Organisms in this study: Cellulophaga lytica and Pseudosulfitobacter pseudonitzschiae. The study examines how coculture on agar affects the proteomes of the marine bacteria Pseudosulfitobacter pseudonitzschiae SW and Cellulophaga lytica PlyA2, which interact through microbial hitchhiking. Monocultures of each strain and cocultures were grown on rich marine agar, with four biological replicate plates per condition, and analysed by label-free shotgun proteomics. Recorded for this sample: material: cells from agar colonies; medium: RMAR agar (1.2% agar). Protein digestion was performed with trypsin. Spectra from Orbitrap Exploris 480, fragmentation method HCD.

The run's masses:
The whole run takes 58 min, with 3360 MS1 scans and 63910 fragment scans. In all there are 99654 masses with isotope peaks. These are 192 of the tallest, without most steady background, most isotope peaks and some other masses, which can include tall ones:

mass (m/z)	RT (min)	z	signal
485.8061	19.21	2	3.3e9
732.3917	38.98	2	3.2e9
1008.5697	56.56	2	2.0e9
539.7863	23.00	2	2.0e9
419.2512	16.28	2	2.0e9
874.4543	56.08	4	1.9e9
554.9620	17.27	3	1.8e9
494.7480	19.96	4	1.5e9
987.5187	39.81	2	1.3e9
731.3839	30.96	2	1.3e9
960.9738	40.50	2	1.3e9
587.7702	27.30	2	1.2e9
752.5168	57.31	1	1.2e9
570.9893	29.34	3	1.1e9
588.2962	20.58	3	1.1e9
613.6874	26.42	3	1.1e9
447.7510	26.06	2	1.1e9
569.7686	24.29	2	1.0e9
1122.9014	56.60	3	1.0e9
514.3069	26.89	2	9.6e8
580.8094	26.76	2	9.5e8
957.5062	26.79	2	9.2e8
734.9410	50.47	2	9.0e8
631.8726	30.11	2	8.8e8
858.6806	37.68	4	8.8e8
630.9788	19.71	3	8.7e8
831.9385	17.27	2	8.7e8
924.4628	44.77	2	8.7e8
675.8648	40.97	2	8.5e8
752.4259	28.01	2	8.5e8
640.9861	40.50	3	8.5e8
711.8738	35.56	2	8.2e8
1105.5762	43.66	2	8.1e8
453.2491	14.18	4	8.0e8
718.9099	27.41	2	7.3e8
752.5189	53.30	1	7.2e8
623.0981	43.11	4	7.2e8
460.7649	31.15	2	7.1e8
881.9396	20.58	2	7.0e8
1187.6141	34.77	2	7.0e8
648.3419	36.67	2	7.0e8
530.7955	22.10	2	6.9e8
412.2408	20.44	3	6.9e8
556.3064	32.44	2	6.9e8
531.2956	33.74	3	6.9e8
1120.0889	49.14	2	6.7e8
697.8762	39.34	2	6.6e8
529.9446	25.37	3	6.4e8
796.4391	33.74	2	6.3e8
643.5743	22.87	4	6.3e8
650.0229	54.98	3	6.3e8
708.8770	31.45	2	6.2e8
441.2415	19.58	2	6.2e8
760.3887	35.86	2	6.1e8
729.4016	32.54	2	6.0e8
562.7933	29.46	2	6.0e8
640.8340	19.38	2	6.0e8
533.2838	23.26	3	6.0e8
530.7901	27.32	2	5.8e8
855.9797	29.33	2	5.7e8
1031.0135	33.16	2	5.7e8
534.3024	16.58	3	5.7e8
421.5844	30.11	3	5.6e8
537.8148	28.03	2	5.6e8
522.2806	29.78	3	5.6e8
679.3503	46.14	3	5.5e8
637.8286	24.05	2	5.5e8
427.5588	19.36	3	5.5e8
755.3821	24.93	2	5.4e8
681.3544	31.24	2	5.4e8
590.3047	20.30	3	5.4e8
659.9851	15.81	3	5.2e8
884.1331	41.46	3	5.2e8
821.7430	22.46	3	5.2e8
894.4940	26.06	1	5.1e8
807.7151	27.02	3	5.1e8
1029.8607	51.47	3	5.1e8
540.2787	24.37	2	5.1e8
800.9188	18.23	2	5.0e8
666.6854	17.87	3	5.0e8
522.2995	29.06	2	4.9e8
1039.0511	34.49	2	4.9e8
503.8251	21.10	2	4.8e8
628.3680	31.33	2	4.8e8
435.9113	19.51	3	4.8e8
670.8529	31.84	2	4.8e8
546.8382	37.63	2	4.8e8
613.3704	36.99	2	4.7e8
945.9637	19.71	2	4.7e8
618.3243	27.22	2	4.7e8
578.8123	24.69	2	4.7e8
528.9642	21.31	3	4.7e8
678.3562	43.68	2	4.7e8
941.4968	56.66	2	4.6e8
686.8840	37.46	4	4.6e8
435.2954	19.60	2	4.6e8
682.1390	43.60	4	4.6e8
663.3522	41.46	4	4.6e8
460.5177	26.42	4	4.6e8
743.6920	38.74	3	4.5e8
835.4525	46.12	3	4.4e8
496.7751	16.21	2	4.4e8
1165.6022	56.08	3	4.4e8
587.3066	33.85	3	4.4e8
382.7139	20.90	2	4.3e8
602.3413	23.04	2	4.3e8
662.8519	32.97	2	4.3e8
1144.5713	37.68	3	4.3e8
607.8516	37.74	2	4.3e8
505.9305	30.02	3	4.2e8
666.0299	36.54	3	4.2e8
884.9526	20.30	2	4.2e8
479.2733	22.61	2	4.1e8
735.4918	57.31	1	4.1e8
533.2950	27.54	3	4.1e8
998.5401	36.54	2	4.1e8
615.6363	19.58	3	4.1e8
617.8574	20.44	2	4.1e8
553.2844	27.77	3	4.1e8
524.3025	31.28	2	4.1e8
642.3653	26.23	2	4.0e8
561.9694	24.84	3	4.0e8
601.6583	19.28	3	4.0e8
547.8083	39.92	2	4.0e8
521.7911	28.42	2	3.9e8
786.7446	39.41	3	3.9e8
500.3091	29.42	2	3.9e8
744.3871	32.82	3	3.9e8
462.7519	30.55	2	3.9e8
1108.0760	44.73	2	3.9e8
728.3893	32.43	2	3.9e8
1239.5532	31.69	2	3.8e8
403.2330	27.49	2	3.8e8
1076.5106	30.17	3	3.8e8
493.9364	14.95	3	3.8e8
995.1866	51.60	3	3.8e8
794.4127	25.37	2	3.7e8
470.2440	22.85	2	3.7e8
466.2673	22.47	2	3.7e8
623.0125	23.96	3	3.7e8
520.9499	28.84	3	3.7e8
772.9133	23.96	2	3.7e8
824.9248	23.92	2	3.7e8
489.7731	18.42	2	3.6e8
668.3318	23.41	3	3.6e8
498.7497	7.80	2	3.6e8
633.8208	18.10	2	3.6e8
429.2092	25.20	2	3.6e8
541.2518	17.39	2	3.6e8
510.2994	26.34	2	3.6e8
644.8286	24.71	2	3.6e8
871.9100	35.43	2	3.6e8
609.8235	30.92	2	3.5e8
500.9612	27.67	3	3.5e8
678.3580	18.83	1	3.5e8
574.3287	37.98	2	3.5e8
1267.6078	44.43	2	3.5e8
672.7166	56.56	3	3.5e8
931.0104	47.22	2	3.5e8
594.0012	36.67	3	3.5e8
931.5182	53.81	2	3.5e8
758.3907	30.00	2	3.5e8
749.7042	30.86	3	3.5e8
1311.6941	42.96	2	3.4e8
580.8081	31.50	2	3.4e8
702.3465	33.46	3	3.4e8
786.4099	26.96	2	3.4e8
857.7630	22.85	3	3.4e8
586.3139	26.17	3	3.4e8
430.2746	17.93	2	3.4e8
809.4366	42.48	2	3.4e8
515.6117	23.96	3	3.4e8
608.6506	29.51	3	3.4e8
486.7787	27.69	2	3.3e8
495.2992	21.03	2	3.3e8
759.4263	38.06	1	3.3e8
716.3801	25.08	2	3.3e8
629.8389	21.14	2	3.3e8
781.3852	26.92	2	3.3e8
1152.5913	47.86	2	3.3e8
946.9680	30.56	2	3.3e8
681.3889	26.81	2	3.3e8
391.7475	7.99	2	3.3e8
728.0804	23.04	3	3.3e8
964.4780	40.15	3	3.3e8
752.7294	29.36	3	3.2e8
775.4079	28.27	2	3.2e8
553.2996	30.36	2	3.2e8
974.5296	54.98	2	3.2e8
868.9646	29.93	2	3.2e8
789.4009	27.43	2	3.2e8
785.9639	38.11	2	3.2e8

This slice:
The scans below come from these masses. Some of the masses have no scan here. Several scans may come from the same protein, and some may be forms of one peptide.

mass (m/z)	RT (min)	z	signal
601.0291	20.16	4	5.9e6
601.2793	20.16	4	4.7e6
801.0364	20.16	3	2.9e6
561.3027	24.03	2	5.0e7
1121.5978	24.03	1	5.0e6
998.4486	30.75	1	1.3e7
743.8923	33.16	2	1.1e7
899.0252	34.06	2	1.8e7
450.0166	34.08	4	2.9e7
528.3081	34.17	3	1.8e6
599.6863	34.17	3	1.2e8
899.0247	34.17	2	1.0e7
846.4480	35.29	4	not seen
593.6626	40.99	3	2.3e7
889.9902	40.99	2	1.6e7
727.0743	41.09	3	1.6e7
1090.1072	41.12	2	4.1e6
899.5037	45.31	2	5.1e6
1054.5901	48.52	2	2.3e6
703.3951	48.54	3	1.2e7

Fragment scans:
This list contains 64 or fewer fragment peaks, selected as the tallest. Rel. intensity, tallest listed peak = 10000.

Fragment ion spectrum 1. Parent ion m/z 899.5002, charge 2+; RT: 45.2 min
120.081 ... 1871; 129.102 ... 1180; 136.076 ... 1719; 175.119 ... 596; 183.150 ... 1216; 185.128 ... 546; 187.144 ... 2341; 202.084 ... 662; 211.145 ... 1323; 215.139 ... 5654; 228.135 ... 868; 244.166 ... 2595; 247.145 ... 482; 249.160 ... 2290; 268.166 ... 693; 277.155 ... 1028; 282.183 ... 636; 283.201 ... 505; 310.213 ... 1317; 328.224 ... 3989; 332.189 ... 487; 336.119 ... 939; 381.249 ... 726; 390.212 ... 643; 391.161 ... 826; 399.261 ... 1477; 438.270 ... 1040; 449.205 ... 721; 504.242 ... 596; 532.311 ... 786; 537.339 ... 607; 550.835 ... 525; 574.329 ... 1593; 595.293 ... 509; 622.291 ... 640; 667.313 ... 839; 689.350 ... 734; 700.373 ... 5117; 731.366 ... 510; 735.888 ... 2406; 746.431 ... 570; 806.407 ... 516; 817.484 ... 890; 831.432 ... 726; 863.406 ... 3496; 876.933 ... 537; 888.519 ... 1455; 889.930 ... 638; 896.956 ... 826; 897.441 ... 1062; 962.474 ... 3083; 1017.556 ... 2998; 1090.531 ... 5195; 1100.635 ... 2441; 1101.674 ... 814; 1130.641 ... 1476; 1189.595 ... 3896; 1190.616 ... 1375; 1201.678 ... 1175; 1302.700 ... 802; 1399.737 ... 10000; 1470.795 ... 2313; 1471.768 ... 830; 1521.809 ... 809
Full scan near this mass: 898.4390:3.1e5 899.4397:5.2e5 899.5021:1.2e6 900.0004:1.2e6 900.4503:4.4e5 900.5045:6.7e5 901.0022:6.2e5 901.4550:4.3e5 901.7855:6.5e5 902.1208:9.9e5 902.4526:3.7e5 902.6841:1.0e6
Proposed sequence: TLIAPIVQVC[+71.0371]DAISGAR 90%
Fragment matches: y1 175.119; y4 390.212; y6 574.329; y7 689.350; y8 863.406; y9 962.474; y10 1090.531; y11 1189.595; y12 1302.700; y13 1399.737; y13^2 700.373; y14^2 735.888; b2 215.139; b3 328.224; b4 399.261; b3-H2O 310.213; b4-H2O 381.249; a2 187.144; internal PI-CO 183.150; internal IA 185.128; internal PI 211.145; internal VQ 228.135; internal IAP 282.183; internal PIVQ 438.270; internal PIVQV 537.339

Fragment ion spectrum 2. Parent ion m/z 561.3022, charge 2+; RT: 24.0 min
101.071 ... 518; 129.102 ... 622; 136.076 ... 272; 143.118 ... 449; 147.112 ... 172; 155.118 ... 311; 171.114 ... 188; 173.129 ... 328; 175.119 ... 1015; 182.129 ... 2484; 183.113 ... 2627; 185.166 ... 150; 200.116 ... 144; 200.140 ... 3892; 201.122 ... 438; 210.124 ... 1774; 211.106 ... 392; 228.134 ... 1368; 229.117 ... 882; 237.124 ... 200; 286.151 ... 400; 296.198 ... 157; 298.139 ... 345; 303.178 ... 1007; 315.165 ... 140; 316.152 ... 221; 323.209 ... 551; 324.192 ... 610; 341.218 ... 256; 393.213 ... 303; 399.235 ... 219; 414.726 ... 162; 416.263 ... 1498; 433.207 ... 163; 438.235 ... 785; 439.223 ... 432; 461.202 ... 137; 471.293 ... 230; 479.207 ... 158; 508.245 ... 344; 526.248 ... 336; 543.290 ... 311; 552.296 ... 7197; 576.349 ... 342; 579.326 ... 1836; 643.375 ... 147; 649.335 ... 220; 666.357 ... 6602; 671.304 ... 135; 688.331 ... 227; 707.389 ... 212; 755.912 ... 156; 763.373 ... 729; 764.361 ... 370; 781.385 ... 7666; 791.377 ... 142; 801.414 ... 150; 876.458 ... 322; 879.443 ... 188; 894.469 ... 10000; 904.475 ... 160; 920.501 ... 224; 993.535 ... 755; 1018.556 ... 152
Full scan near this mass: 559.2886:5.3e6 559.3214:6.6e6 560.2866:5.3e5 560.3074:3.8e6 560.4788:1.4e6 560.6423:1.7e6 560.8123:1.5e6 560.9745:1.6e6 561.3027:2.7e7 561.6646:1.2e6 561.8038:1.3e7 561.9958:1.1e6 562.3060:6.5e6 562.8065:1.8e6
Proposed sequence: QVLDSYIQR 99%
Fragment matches: y1 175.119; y2 303.178; y3 416.263; y4 579.326; y5 666.357; y6 781.385; y7 894.469; y8 993.535; b2 228.134; b3 341.218; y2-NH3 286.151; y3-NH3 399.235; y5-NH3 649.335; y6-H2O 763.373; y6-NH3 764.361; y7-H2O 876.458; b2-H2O 210.124; b2-NH3 211.106; b3-H2O 323.209; b3-NH3 324.192; b4-H2O 438.235; b4-NH3 439.223; b5-NH3 526.248; b6-H2O 688.331; b7-H2O 801.414; a1 101.071; a2 200.140; prec-H2O^2 552.296; internal LD-CO 201.122; internal LD 229.117; internal LDS-H2O 298.139; internal LDS 316.152; imm Y 136.076

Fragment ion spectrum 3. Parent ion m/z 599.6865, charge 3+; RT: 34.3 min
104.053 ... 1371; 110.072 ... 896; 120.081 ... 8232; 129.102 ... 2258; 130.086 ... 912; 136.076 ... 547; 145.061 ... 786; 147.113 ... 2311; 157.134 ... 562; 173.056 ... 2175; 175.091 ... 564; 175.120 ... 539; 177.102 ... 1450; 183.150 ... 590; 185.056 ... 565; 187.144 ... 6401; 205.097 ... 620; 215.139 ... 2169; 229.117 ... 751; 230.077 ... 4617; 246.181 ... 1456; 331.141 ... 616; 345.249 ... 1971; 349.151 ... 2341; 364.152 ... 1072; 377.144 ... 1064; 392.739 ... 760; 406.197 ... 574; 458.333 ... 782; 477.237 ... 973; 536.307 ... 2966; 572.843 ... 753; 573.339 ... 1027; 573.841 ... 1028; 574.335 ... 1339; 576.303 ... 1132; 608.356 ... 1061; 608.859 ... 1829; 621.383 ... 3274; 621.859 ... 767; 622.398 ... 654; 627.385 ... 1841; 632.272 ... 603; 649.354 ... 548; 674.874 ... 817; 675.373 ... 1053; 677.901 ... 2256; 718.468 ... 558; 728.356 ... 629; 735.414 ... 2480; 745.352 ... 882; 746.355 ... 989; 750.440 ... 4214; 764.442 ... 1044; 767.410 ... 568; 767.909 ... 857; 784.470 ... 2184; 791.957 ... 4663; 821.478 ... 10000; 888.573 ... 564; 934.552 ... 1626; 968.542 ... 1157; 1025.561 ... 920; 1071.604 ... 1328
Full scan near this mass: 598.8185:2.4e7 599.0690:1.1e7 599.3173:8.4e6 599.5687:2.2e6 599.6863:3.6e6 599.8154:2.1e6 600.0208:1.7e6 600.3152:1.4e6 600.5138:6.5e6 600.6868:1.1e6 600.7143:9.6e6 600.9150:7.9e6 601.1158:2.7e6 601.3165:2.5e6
Proposed sequence: TIIDLGIHGLHPELIR 98%
Fragment matches: y1 175.120; y5 627.385; y6 764.442; y8 934.552; y9 1071.604; y9^2 536.307; y12^2 677.901; y13^2 735.414; y14^2 791.957; b2 215.139; a2 187.144; imm H 110.072

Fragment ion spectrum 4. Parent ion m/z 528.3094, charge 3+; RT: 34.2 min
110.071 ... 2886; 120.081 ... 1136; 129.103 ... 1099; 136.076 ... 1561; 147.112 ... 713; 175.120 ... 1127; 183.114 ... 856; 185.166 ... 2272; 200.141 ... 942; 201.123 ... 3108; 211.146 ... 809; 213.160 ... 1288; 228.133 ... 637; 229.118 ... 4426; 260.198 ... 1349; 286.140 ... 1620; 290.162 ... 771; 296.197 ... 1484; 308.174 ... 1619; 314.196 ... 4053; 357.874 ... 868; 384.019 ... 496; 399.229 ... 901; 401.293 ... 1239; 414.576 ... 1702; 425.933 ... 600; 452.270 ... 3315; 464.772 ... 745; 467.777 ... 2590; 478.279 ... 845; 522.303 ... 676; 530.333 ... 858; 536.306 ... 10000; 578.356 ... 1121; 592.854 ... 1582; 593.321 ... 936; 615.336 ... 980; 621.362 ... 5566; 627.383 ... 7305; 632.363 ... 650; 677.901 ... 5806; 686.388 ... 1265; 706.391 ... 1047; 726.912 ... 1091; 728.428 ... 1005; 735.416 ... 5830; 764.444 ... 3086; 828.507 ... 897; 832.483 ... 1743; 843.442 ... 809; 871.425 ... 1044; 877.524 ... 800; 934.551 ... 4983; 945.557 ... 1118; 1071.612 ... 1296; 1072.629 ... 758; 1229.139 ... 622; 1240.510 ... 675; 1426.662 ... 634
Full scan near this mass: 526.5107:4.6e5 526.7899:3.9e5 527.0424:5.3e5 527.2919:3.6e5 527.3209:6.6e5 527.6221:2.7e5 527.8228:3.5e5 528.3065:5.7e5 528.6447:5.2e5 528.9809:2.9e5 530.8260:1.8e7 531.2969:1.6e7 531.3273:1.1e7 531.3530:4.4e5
Against scan 3, the neutral mass is about 214.13 Da lighter. The two peak together, so the shorter may have broken off the longer in the ion source. Recurring here: that scan's y1, y5, y6, y8, y9, y9^2, y12^2 and y13^2.
Proposed sequence: IDLGIHGLHPELIR 99%
Fragment matches: y1 175.120; y3 401.293; y4 530.333; y5 627.383; y5^2 314.196; y6 764.444; y7 877.524; y8 934.551; y8^2 467.777; y9 1071.612; y9^2 536.306; y10^2 592.854; y11^2 621.362; y11^3 414.576; y12^2 677.901; y12^3 452.270; y13^2 735.416; b2 229.118; b4 399.229; b7 706.391; y13-NH3^2 726.912; a2 201.123; prec-H2O^3 522.303; internal DLG 286.140; internal GIH 308.174; imm H 110.071

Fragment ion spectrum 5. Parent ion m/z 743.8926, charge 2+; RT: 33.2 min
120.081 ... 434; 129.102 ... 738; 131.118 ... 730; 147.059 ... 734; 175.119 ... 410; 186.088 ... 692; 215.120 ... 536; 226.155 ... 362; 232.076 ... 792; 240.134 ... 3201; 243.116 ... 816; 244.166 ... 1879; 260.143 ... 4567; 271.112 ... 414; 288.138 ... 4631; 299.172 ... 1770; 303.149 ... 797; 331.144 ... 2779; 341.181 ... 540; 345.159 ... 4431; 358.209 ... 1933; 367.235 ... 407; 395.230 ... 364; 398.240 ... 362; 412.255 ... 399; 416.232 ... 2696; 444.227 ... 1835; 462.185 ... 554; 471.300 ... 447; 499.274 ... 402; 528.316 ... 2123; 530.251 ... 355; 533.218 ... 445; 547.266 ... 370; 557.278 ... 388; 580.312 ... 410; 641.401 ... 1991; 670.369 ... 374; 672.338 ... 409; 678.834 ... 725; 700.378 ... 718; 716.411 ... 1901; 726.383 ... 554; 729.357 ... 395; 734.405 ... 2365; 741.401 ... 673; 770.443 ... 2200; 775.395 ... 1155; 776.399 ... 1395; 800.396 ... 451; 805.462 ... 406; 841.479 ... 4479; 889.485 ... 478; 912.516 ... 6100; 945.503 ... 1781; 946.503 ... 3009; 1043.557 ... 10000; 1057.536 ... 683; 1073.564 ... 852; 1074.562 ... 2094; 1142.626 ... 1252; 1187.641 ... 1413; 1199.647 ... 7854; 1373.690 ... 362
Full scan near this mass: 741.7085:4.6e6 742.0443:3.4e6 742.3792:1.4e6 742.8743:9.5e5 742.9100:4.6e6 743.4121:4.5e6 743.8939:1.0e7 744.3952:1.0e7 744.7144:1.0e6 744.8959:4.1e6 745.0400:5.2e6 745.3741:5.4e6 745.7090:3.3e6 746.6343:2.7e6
Proposed sequence: LC[+71.0371]GVMAAELGLNPK 90%
Fragment matches: y2 244.166; y3 358.209; y5 528.316; y6 641.401; y7 770.443; y8 841.479; y9 912.516; y10 1043.557; y11 1142.626; y12 1199.647; y13 1373.690; b2 288.138; b3 345.159; b4 444.227; y1-H2O 129.102; y2-H2O 226.155; y3-NH3 341.181; y13-NH3^2 678.834; a2 260.143; a4 416.232; internal C[+71.0371]G 232.076; internal C[+71.0371]GV 331.144; internal LGLN 398.240; internal C[+71.0371]GVM 462.185

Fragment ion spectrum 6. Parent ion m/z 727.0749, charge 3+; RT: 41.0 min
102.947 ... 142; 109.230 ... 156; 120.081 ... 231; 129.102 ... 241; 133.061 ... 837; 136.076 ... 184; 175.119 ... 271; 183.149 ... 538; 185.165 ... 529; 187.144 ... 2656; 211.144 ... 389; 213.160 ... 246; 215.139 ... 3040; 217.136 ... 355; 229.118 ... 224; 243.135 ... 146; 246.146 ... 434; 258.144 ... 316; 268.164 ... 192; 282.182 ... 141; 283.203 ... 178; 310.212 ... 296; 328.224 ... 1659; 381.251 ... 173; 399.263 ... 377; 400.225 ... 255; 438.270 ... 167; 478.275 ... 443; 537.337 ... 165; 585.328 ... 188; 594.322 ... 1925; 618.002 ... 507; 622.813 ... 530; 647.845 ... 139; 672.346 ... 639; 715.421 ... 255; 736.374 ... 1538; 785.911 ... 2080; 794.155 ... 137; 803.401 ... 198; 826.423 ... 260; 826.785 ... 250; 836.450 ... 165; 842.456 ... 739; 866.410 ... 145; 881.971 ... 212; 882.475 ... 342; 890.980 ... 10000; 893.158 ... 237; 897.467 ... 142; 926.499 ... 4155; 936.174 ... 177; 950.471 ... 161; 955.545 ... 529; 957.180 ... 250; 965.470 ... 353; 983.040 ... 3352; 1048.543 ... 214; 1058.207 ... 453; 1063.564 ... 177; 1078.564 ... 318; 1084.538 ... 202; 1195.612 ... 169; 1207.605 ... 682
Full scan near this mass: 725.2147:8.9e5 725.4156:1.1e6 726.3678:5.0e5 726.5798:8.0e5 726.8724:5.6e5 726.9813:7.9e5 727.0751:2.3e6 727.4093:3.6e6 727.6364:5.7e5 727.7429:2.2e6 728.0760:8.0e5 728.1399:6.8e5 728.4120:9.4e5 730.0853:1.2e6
Relative to scan 1, this peptide measures about 381.22 Da heavier. Shared peaks include that scan's b2, b3, b4 and y1. Moved by the same mass, divided by the ion's charge: that scan's y6 to 955.545 (y10 here), y13^2 to 890.980 (y17^2 here), y14^2 to 926.499 (y18^2 here).
Proposed sequence: TLIAPIVQVC[+71.0371]DAISGARPGAR 90%
Fragment matches: y1 175.119; y10 955.545; y10^2 478.275; y12^2 622.813; y13^2 672.346; y14^2 736.374; y15^2 785.911; y16^2 842.456; y17^2 890.980; y18^2 926.499; y18^3 618.002; y19^2 983.040; b2 215.139; b3 328.224; b4 399.263; y17-NH3^2 882.475; b3-H2O 310.212; b4-H2O 381.251; a2 187.144; internal PI-CO 183.149; internal IV-CO 185.165; internal PI 211.144; internal IV 213.160; internal IAP 282.182; internal PIVQ 438.270; internal PIVQV 537.337
Likely co-fragmented peptide: TGVFSMKDVLELN/2 at m/z 726.88, with y1 133.061; y2 246.146; b3 258.144; b8 866.410; y9 1048.543; b10 1078.564; y10 1195.612; b11 1207.605

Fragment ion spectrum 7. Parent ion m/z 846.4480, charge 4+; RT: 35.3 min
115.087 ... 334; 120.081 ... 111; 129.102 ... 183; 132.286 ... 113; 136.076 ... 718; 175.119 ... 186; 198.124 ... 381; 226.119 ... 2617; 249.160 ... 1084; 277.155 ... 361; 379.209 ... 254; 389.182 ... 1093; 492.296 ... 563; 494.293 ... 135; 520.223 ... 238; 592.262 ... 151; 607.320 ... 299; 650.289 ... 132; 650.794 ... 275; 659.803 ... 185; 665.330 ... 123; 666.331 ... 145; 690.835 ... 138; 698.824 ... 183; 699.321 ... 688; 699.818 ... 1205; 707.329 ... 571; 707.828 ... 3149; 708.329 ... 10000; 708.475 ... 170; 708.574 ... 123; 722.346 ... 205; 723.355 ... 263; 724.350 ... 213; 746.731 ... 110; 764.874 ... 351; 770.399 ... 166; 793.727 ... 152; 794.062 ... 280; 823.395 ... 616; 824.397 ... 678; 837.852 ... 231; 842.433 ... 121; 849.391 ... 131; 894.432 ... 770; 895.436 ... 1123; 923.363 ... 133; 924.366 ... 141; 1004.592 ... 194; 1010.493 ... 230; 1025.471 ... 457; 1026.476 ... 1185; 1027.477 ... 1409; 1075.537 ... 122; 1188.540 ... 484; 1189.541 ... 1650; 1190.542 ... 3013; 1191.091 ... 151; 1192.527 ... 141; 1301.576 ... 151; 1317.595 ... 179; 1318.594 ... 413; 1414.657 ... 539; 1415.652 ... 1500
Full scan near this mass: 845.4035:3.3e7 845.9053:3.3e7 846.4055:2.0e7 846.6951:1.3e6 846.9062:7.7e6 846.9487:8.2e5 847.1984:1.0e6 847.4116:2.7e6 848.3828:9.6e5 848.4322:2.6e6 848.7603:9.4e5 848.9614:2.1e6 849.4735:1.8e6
Proposed sequence: AGLLHDIGKVPNTEVEVETPHAILGMQWAEK 60%
Fragment matches: y7 849.391; y19^3 723.355; y21^3 793.727; b5 492.296; b6 607.320; b10 1004.592; y1-H2O 129.102; y19-H2O^2 1075.537; b10-NH3^2 494.293; y21^3 13C 794.062
Likely co-fragmented peptide: YLPQYMATDDIGFR/2 at m/z 845.40, with y1 175.119; b2 277.155; y3 379.209; b5 665.330; y6 722.346; y7 823.395; y8 894.432; y9 1025.471; y10 1188.540

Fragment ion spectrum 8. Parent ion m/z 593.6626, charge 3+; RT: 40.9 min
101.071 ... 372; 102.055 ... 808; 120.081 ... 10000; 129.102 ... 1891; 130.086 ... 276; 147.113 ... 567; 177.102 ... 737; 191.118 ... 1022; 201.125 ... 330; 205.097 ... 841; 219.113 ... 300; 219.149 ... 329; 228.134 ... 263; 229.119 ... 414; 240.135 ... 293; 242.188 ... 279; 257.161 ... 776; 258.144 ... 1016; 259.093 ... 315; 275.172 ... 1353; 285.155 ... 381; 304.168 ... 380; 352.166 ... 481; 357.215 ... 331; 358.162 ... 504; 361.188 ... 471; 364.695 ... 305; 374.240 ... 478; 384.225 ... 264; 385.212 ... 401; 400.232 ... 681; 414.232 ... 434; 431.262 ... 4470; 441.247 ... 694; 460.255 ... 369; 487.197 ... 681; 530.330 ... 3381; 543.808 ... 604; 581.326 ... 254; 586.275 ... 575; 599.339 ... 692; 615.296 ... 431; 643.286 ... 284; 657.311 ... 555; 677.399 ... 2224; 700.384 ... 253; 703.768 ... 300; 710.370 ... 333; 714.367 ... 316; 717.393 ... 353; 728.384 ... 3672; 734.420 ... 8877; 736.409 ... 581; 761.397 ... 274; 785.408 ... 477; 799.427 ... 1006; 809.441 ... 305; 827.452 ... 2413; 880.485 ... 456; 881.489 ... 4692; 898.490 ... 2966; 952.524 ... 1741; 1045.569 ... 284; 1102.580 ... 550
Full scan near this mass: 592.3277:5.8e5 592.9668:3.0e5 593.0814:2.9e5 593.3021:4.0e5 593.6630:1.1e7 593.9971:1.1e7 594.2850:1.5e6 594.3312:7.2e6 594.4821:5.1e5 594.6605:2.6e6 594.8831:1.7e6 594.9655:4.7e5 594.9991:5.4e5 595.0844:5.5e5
Proposed sequence: LKDLEEVAFGFVGVQK 99%
Fragment matches: y1 147.113; y2 275.172; y3 374.240; y4 431.262; y5 530.330; y6 677.399; y7 734.420; y8 881.489; y8^2 441.247; y9 952.524; b2 242.188; b3 357.215; b5 599.339; b6 728.384; b6^2 364.695; b7 827.452; b7^2 414.232; b8 898.490; b10 1102.580; y1-H2O 129.102; y1-NH3 130.086; y2-H2O 257.161; y2-NH3 258.144; y7-NH3 717.393; b5-H2O 581.326; b6-H2O 710.370; b7-H2O 809.441; b8-H2O 880.485; a6 700.384; internal FG-CO 177.102; internal AF-CO 191.118; internal DL-CO 201.125; internal FG 205.097; internal AF 219.113; internal VQ 228.134; internal DL 229.119; internal EE 259.093; internal GVQ 285.155; internal GFV 304.168; internal FGF 352.166; internal DLE 358.162; internal GFVG 361.188; internal VGVQ 384.225; imm Q 101.071; imm E 102.055; imm F 120.081

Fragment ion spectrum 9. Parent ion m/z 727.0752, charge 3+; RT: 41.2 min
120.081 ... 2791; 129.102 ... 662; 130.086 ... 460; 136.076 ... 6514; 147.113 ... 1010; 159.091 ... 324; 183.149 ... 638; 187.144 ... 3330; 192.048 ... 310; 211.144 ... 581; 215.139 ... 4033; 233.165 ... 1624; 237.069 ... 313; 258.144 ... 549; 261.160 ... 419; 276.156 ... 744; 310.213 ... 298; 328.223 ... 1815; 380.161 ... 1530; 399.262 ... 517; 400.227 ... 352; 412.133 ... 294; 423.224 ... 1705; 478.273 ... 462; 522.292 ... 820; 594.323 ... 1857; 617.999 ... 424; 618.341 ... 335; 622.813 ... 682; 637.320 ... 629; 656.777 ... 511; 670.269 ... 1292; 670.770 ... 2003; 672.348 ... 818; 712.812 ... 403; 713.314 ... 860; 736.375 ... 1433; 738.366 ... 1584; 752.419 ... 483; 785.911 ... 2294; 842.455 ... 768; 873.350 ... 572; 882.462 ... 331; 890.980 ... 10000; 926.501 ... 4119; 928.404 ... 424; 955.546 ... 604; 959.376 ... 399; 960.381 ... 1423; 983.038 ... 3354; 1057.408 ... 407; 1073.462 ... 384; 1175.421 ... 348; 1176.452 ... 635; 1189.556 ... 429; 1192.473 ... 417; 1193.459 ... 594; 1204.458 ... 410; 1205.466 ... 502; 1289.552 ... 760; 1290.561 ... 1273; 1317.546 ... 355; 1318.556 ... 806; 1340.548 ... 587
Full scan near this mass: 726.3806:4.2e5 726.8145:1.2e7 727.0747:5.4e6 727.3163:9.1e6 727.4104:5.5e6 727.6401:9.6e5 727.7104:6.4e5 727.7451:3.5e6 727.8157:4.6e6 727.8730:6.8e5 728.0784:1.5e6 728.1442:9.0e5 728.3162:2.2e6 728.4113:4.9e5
The same precursor as scan 6 and at about the same time. The peaks in common include that scan's y13^2, y14^2, y15^2, y16^2, y17^2, y18^2, y18^3 and y19^2.
Proposed sequence: TLIAPIVQVC[+71.0371]DAISGARPGAR 90%
Fragment matches: y4 400.227; y10 955.546; y10^2 478.273; y12^2 622.813; y13^2 672.348; y14^2 736.375; y15^2 785.911; y16^2 842.455; y17^2 890.980; y18^2 926.501; y18^3 617.999; y19^2 983.038; b2 215.139; b3 328.223; b4 399.262; y17-NH3^2 882.462; b3-H2O 310.213; a2 187.144; internal PI-CO 183.149; internal PI 211.144; internal ISG 258.144

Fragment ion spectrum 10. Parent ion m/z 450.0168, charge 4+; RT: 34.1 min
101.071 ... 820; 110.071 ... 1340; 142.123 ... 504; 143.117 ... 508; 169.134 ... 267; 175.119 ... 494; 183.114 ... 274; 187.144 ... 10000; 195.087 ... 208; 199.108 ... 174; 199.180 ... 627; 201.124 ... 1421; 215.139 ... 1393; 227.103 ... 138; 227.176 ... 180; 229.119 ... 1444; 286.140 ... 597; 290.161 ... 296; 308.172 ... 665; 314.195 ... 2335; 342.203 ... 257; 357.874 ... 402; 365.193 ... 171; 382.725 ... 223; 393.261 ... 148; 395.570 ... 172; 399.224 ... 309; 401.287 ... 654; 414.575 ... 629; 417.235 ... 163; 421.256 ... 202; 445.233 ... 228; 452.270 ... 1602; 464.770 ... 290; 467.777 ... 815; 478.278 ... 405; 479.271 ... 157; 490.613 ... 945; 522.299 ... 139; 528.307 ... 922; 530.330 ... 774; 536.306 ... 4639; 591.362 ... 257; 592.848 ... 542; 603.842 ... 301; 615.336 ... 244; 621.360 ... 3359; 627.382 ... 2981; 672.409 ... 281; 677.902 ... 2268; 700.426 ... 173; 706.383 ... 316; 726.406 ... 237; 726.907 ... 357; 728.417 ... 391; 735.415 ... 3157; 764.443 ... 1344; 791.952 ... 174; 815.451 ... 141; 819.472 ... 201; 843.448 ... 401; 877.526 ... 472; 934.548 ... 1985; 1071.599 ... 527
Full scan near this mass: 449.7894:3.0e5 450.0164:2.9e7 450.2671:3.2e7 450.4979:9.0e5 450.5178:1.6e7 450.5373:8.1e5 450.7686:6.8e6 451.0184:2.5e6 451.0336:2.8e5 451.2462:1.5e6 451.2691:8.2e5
The same neutral mass as scan 3, in a different charge state and at about the same time. Shared peaks include scan 3's y5, y6, y8, y9, y9^2, y12^2, y13^2 and y14^2.
Proposed sequence: TIIDLGIHGLHPELIR 99%
Fragment matches: y1 175.119; y3 401.287; y4 530.330; y5 627.382; y5^2 314.195; y6 764.443; y6^2 382.725; y7 877.526; y8 934.548; y8^2 467.777; y9 1071.599; y9^2 536.306; y9^3 357.874; y10^2 592.848; y10^3 395.570; y11^2 621.360; y11^3 414.575; y12^2 677.902; y12^3 452.270; y13^2 735.415; y13^3 490.613; y14^2 791.952; y14^3 528.307; b2 215.139; y13-H2O^2 726.406; y13-NH3^2 726.907; a2 187.144; internal HG 195.087; internal PE-CO 199.108; internal II-CO 199.180; internal ID-CO 201.124; internal PE 227.103; internal II 227.176; internal ID 229.119; internal DLG 286.140; internal GIH 308.172; internal IID 342.203; internal GIHG 365.193; internal IDLG 399.224; internal LGIH 421.256; internal HGLH 445.233; imm H 110.071

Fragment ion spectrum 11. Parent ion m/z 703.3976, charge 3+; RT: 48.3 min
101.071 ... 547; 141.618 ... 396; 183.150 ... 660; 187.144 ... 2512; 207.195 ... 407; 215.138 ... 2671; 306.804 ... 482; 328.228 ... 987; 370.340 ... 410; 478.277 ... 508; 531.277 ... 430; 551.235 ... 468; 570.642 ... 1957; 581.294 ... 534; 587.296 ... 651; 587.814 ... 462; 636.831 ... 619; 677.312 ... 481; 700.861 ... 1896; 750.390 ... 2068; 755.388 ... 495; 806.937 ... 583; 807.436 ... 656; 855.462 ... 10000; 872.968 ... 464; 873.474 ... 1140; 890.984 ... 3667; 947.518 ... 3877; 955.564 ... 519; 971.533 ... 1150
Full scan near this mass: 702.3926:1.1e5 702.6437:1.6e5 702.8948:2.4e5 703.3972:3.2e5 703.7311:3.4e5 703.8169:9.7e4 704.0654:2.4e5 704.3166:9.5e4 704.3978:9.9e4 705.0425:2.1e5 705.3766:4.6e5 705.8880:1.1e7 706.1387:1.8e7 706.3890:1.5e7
Relative to scan 6, the neutral mass is about 71.03 Da lighter. Shared peaks include scan 6's b2, b3 and y10^2. Shifted by that mass, divided by the ion's charge: that scan's y12^2 to 587.296, y13^2 to 636.831, y14^2 to 700.861, y15^2 to 750.390, y16^2 to 806.937.
Proposed sequence: TLIAPIVQVCDAISGARPGAR 90%
Fragment matches: y10^2 478.277; y12^2 587.296; y13^2 636.831; y14^2 700.861; y15^2 750.390; y16^2 806.937; y17^2 855.462; y18^2 890.984; y19^2 947.518; b2 215.138; b3 328.228; a2 187.144; imm Q 101.071; y16^2 13C 807.436

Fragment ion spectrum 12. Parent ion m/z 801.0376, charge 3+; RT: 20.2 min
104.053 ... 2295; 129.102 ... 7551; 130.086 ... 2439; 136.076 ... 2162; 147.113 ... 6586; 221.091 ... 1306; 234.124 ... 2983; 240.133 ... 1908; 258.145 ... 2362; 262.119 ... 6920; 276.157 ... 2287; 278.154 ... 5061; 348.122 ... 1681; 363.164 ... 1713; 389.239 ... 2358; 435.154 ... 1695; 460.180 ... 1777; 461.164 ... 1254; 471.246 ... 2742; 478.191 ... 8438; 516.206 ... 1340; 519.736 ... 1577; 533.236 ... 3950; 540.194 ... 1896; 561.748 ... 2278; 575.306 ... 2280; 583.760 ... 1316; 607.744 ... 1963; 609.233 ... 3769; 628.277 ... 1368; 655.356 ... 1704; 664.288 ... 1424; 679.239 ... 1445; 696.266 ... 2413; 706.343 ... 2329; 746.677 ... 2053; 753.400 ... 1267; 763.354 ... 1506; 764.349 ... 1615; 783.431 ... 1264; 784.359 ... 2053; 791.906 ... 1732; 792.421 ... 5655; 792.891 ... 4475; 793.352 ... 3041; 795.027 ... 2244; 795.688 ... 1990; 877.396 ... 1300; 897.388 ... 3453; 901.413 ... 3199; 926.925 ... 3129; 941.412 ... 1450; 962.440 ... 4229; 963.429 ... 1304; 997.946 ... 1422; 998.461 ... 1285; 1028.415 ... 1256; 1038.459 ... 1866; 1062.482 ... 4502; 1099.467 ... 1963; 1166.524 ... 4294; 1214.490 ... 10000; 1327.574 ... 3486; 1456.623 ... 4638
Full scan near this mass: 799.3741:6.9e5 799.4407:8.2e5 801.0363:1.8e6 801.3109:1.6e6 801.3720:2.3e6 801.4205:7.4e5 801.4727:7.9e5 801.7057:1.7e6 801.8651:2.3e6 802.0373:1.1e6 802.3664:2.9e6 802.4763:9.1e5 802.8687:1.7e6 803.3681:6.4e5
Proposed sequence: YGEKADVC[+71.0371]NAIGAHHDEIEMK 90%
Fragment matches: y1 147.113; y2 278.154; y6 764.349; y7 901.413; y8 1038.459; y8^2 519.736; y10 1166.524; y10^2 583.760; y16^2 926.925; y17^2 962.440; y20^3 746.677; b2 221.091; b6 664.288; b7 763.354; b10^2 561.748; b17^2 941.412; b18^2 997.946; b19^2 1062.482; y1-H2O 129.102; y1-NH3 130.086; prec-H2O^3 795.027; imm M 104.053; imm Y 136.076
Likely co-fragmented peptide: YRYANNDMADLEK/2 at m/z 801.87, with y2 276.157; y3 389.239; y5 575.306; y6 706.343; b7 897.388; b9 1099.467; b10 1214.490; b11 1327.574; b12 1456.623

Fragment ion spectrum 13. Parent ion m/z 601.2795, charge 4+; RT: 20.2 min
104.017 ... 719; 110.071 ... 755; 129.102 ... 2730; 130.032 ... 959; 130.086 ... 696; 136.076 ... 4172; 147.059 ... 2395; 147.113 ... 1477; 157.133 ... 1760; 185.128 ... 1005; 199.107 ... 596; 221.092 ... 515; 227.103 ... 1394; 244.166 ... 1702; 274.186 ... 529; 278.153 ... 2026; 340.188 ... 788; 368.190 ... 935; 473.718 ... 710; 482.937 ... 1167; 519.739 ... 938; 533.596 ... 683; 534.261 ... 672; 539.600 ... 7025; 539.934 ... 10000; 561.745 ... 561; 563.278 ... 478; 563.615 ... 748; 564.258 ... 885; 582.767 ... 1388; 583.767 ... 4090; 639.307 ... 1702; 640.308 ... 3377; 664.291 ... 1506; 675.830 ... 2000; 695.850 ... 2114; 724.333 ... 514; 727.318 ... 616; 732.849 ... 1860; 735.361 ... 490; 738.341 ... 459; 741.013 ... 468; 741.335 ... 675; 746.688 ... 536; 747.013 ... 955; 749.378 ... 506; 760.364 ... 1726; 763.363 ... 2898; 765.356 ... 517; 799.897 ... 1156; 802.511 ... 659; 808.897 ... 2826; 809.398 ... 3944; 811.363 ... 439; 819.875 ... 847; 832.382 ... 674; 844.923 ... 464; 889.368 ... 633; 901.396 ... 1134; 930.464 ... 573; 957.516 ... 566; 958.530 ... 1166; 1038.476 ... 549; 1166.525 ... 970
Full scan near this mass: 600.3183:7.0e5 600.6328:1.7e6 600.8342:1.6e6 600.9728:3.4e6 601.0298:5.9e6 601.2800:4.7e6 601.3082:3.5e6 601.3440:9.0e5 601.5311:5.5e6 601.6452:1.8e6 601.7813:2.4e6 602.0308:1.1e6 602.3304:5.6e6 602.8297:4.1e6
Proposed sequence: YGEKADVC[+71.0371]NAIGAHHDEIEMK via the M+1 peak 90%
Fragment matches: y1 147.113; y2 278.153; y7 901.396; y8 1038.476; y8^2 519.739; y10 1166.525; y10^2 583.767; y11^2 640.308; y12^2 675.830; y13^2 732.849; y14^2 819.875; y20^3 746.688; b2 221.092; b6 664.291; b7 763.363; b10^2 561.745; y1-H2O 129.102; y1-NH3 130.086; y13-NH3^2 724.333; y14-NH3^2 811.363; imm H 110.071; imm Y 136.076

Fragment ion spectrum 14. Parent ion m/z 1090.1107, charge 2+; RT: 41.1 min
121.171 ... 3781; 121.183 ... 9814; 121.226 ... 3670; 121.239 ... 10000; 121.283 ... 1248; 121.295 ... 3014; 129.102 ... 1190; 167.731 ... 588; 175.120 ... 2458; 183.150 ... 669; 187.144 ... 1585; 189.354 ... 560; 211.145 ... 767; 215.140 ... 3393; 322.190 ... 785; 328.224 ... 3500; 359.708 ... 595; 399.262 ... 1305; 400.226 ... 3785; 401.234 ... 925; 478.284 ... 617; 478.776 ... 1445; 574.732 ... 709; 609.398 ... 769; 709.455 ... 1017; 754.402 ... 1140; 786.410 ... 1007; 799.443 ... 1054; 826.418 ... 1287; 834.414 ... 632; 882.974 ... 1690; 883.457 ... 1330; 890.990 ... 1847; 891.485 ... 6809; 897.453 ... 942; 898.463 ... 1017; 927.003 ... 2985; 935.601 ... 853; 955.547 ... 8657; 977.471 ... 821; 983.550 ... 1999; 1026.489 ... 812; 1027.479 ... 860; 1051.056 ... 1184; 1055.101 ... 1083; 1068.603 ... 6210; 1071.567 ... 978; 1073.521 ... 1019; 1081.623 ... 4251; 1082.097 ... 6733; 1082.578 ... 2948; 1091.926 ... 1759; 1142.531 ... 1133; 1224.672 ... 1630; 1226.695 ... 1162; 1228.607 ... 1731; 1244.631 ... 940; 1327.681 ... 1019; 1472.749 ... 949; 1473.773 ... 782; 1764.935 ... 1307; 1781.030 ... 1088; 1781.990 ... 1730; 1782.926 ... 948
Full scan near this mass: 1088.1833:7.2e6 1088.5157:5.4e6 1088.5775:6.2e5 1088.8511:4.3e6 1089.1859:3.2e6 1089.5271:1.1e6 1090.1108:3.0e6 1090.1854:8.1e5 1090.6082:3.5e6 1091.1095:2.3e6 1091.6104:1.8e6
Same neutral mass as scan 9, at another charge and at about the same time. The peaks in common include that scan's b2, b3, b4, y4, y10, y10^2 and y17^2.
Proposed sequence: TLIAPIVQVC[+71.0371]DAISGARPGAR 90%
Fragment matches: y1 175.120; y4 400.226; y10 955.547; y10^2 478.284; y12 1244.631; y17^2 890.990; b2 215.140; b3 328.224; b4 399.262; b6 609.398; b9 935.601; b11 1224.672; y8-NH3 754.402; a2 187.144

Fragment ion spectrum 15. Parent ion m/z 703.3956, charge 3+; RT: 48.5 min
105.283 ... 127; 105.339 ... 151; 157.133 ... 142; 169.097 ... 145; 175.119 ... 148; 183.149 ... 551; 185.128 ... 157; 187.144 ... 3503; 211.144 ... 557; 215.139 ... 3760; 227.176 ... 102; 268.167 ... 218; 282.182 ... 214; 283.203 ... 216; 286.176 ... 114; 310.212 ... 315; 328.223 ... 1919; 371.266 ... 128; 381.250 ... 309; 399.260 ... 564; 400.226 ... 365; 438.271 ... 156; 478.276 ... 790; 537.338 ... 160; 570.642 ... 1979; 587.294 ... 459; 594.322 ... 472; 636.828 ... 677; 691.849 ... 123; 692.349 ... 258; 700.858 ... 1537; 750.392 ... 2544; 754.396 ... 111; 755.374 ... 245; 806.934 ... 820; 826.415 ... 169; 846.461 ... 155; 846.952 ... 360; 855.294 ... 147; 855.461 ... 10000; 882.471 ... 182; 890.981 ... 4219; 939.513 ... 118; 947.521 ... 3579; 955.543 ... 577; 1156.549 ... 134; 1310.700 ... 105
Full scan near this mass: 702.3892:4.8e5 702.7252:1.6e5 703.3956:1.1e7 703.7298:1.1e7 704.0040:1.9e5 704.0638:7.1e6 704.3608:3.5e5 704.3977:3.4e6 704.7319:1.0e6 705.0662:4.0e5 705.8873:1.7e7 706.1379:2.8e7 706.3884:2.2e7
Same precursor as scan 11 and at about the same time. The peaks in common include that scan's y12^2, y13^2, y14^2, y15^2, y16^2, y17^2, y18^2 and y19^2.
Proposed sequence: TLIAPIVQVCDAISGARPGAR 90%
Fragment matches: y1 175.119; y10 955.543; y10^2 478.276; y12^2 587.294; y13^2 636.828; y14^2 700.858; y15^2 750.392; y16^2 806.934; y17^2 855.461; y18^2 890.981; y18^3 594.322; y19^2 947.521; b2 215.139; b3 328.223; b4 399.260; y8-NH3 754.396; y12-NH3 1156.549; y14-H2O^2 691.849; y14-NH3^2 692.349; y17-NH3^2 846.952; y18-NH3^2 882.471; b3-H2O 310.212; b4-H2O 381.250; b17-NH3^2 846.461; a2 187.144; a4 371.266; internal IA-CO 157.133; internal AP 169.097; internal PI-CO 183.149; internal IA 185.128; internal PI 211.144; internal LI 227.176; internal IAP 282.182; internal PIVQ 438.271; internal PIVQV 537.338

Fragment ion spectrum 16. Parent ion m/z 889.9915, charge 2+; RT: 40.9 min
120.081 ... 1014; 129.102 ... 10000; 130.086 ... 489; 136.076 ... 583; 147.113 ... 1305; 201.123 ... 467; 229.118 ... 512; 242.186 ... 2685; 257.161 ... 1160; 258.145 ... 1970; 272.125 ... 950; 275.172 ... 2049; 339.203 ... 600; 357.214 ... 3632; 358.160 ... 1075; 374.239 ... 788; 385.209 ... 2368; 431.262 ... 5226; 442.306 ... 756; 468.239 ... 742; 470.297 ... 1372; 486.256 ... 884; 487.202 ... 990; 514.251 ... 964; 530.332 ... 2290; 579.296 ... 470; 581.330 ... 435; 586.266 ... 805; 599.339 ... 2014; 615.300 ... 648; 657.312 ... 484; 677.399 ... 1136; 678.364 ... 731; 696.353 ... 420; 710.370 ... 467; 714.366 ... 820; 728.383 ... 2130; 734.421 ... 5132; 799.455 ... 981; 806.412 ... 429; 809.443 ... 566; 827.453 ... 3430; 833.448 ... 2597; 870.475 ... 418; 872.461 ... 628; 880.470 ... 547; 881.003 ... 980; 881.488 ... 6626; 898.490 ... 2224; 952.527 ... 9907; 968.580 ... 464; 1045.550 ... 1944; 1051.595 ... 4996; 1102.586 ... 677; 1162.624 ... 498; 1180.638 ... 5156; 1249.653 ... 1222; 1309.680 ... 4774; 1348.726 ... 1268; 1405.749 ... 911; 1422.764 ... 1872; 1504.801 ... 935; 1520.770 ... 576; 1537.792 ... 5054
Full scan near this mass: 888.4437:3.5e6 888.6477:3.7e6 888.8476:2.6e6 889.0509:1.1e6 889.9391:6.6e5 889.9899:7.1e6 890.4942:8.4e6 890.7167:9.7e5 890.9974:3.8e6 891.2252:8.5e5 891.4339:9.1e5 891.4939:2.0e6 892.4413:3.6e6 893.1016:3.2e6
The same neutral mass as scan 8, at another charge and at about the same time. Shared peaks include that scan's y2, y3, y4, y5, y6, y7, y8 and y9.
Proposed sequence: LKDLEEVAFGFVGVQK 99%
Fragment matches: y1 147.113; y2 275.172; y3 374.239; y4 431.262; y5 530.332; y6 677.399; y7 734.421; y8 881.488; y9 952.527; y10 1051.595; y11 1180.638; y12 1309.680; y13 1422.764; y14 1537.792; y15^2 833.448; b2 242.186; b3 357.214; b4 470.297; b5 599.339; b6 728.383; b7 827.453; b8 898.490; b9 1045.550; b10 1102.586; b11 1249.653; b12 1348.726; b13 1405.749; b14 1504.801; y1-H2O 129.102; y1-NH3 130.086; y2-H2O 257.161; y2-NH3 258.145; y11-H2O 1162.624; y14-NH3 1520.770; b3-H2O 339.203; b5-H2O 581.330; b6-H2O 710.370; b7-H2O 809.443; b8-H2O 880.470; a4 442.306; a7 799.455; internal DL-CO 201.123; internal DL 229.118; internal DLE 358.160; internal KDLE 486.256; internal DLEE 487.202; imm F 120.081

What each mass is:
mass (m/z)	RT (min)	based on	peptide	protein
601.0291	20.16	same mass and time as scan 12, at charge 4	YGEKADVC[+71.0371]NAIGAHHDEIEMK	rny
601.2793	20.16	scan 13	YGEKADVC[+71.0371]NAIGAHHDEIEMK via the M+1 peak	rny
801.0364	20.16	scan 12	YGEKADVC[+71.0371]NAIGAHHDEIEMK	rny
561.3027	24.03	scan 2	QVLDSYIQR	rny
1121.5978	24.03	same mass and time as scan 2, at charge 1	QVLDSYIQR	rny
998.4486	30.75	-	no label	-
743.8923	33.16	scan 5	LC[+71.0371]GVMAAELGLNPK	rny
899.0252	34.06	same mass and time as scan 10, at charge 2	TIIDLGIHGLHPELIR	rny
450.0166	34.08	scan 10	TIIDLGIHGLHPELIR	rny
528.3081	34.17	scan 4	IDLGIHGLHPELIR	rny
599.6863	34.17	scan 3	TIIDLGIHGLHPELIR	rny
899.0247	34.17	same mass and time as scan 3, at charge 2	TIIDLGIHGLHPELIR	rny
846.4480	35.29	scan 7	AGLLHDIGKVPNTEVEVETPHAILGMQWAEK (uncertain)	rny, if the peptide is right
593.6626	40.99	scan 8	LKDLEEVAFGFVGVQK	rny
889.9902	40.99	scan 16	LKDLEEVAFGFVGVQK	rny
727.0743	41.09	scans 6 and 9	TLIAPIVQVC[+71.0371]DAISGARPGAR	rny
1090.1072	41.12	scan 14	TLIAPIVQVC[+71.0371]DAISGARPGAR	rny
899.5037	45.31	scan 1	TLIAPIVQVC[+71.0371]DAISGAR	rny
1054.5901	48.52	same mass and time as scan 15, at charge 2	TLIAPIVQVCDAISGARPGAR	rny
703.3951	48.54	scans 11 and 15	TLIAPIVQVCDAISGARPGAR	rny

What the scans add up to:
- Scans 1, 2, 3, 4, 5, 6, 8, 9, 10, 11, 12, 13, 14, 15 and 16: 8 peptides of Ribonuclease Y (rny, F0RFB2). These scans cover residues 307-322, 347-360, 396-437 and 439-463 of its 523 residues. Scan 7 may belong here too.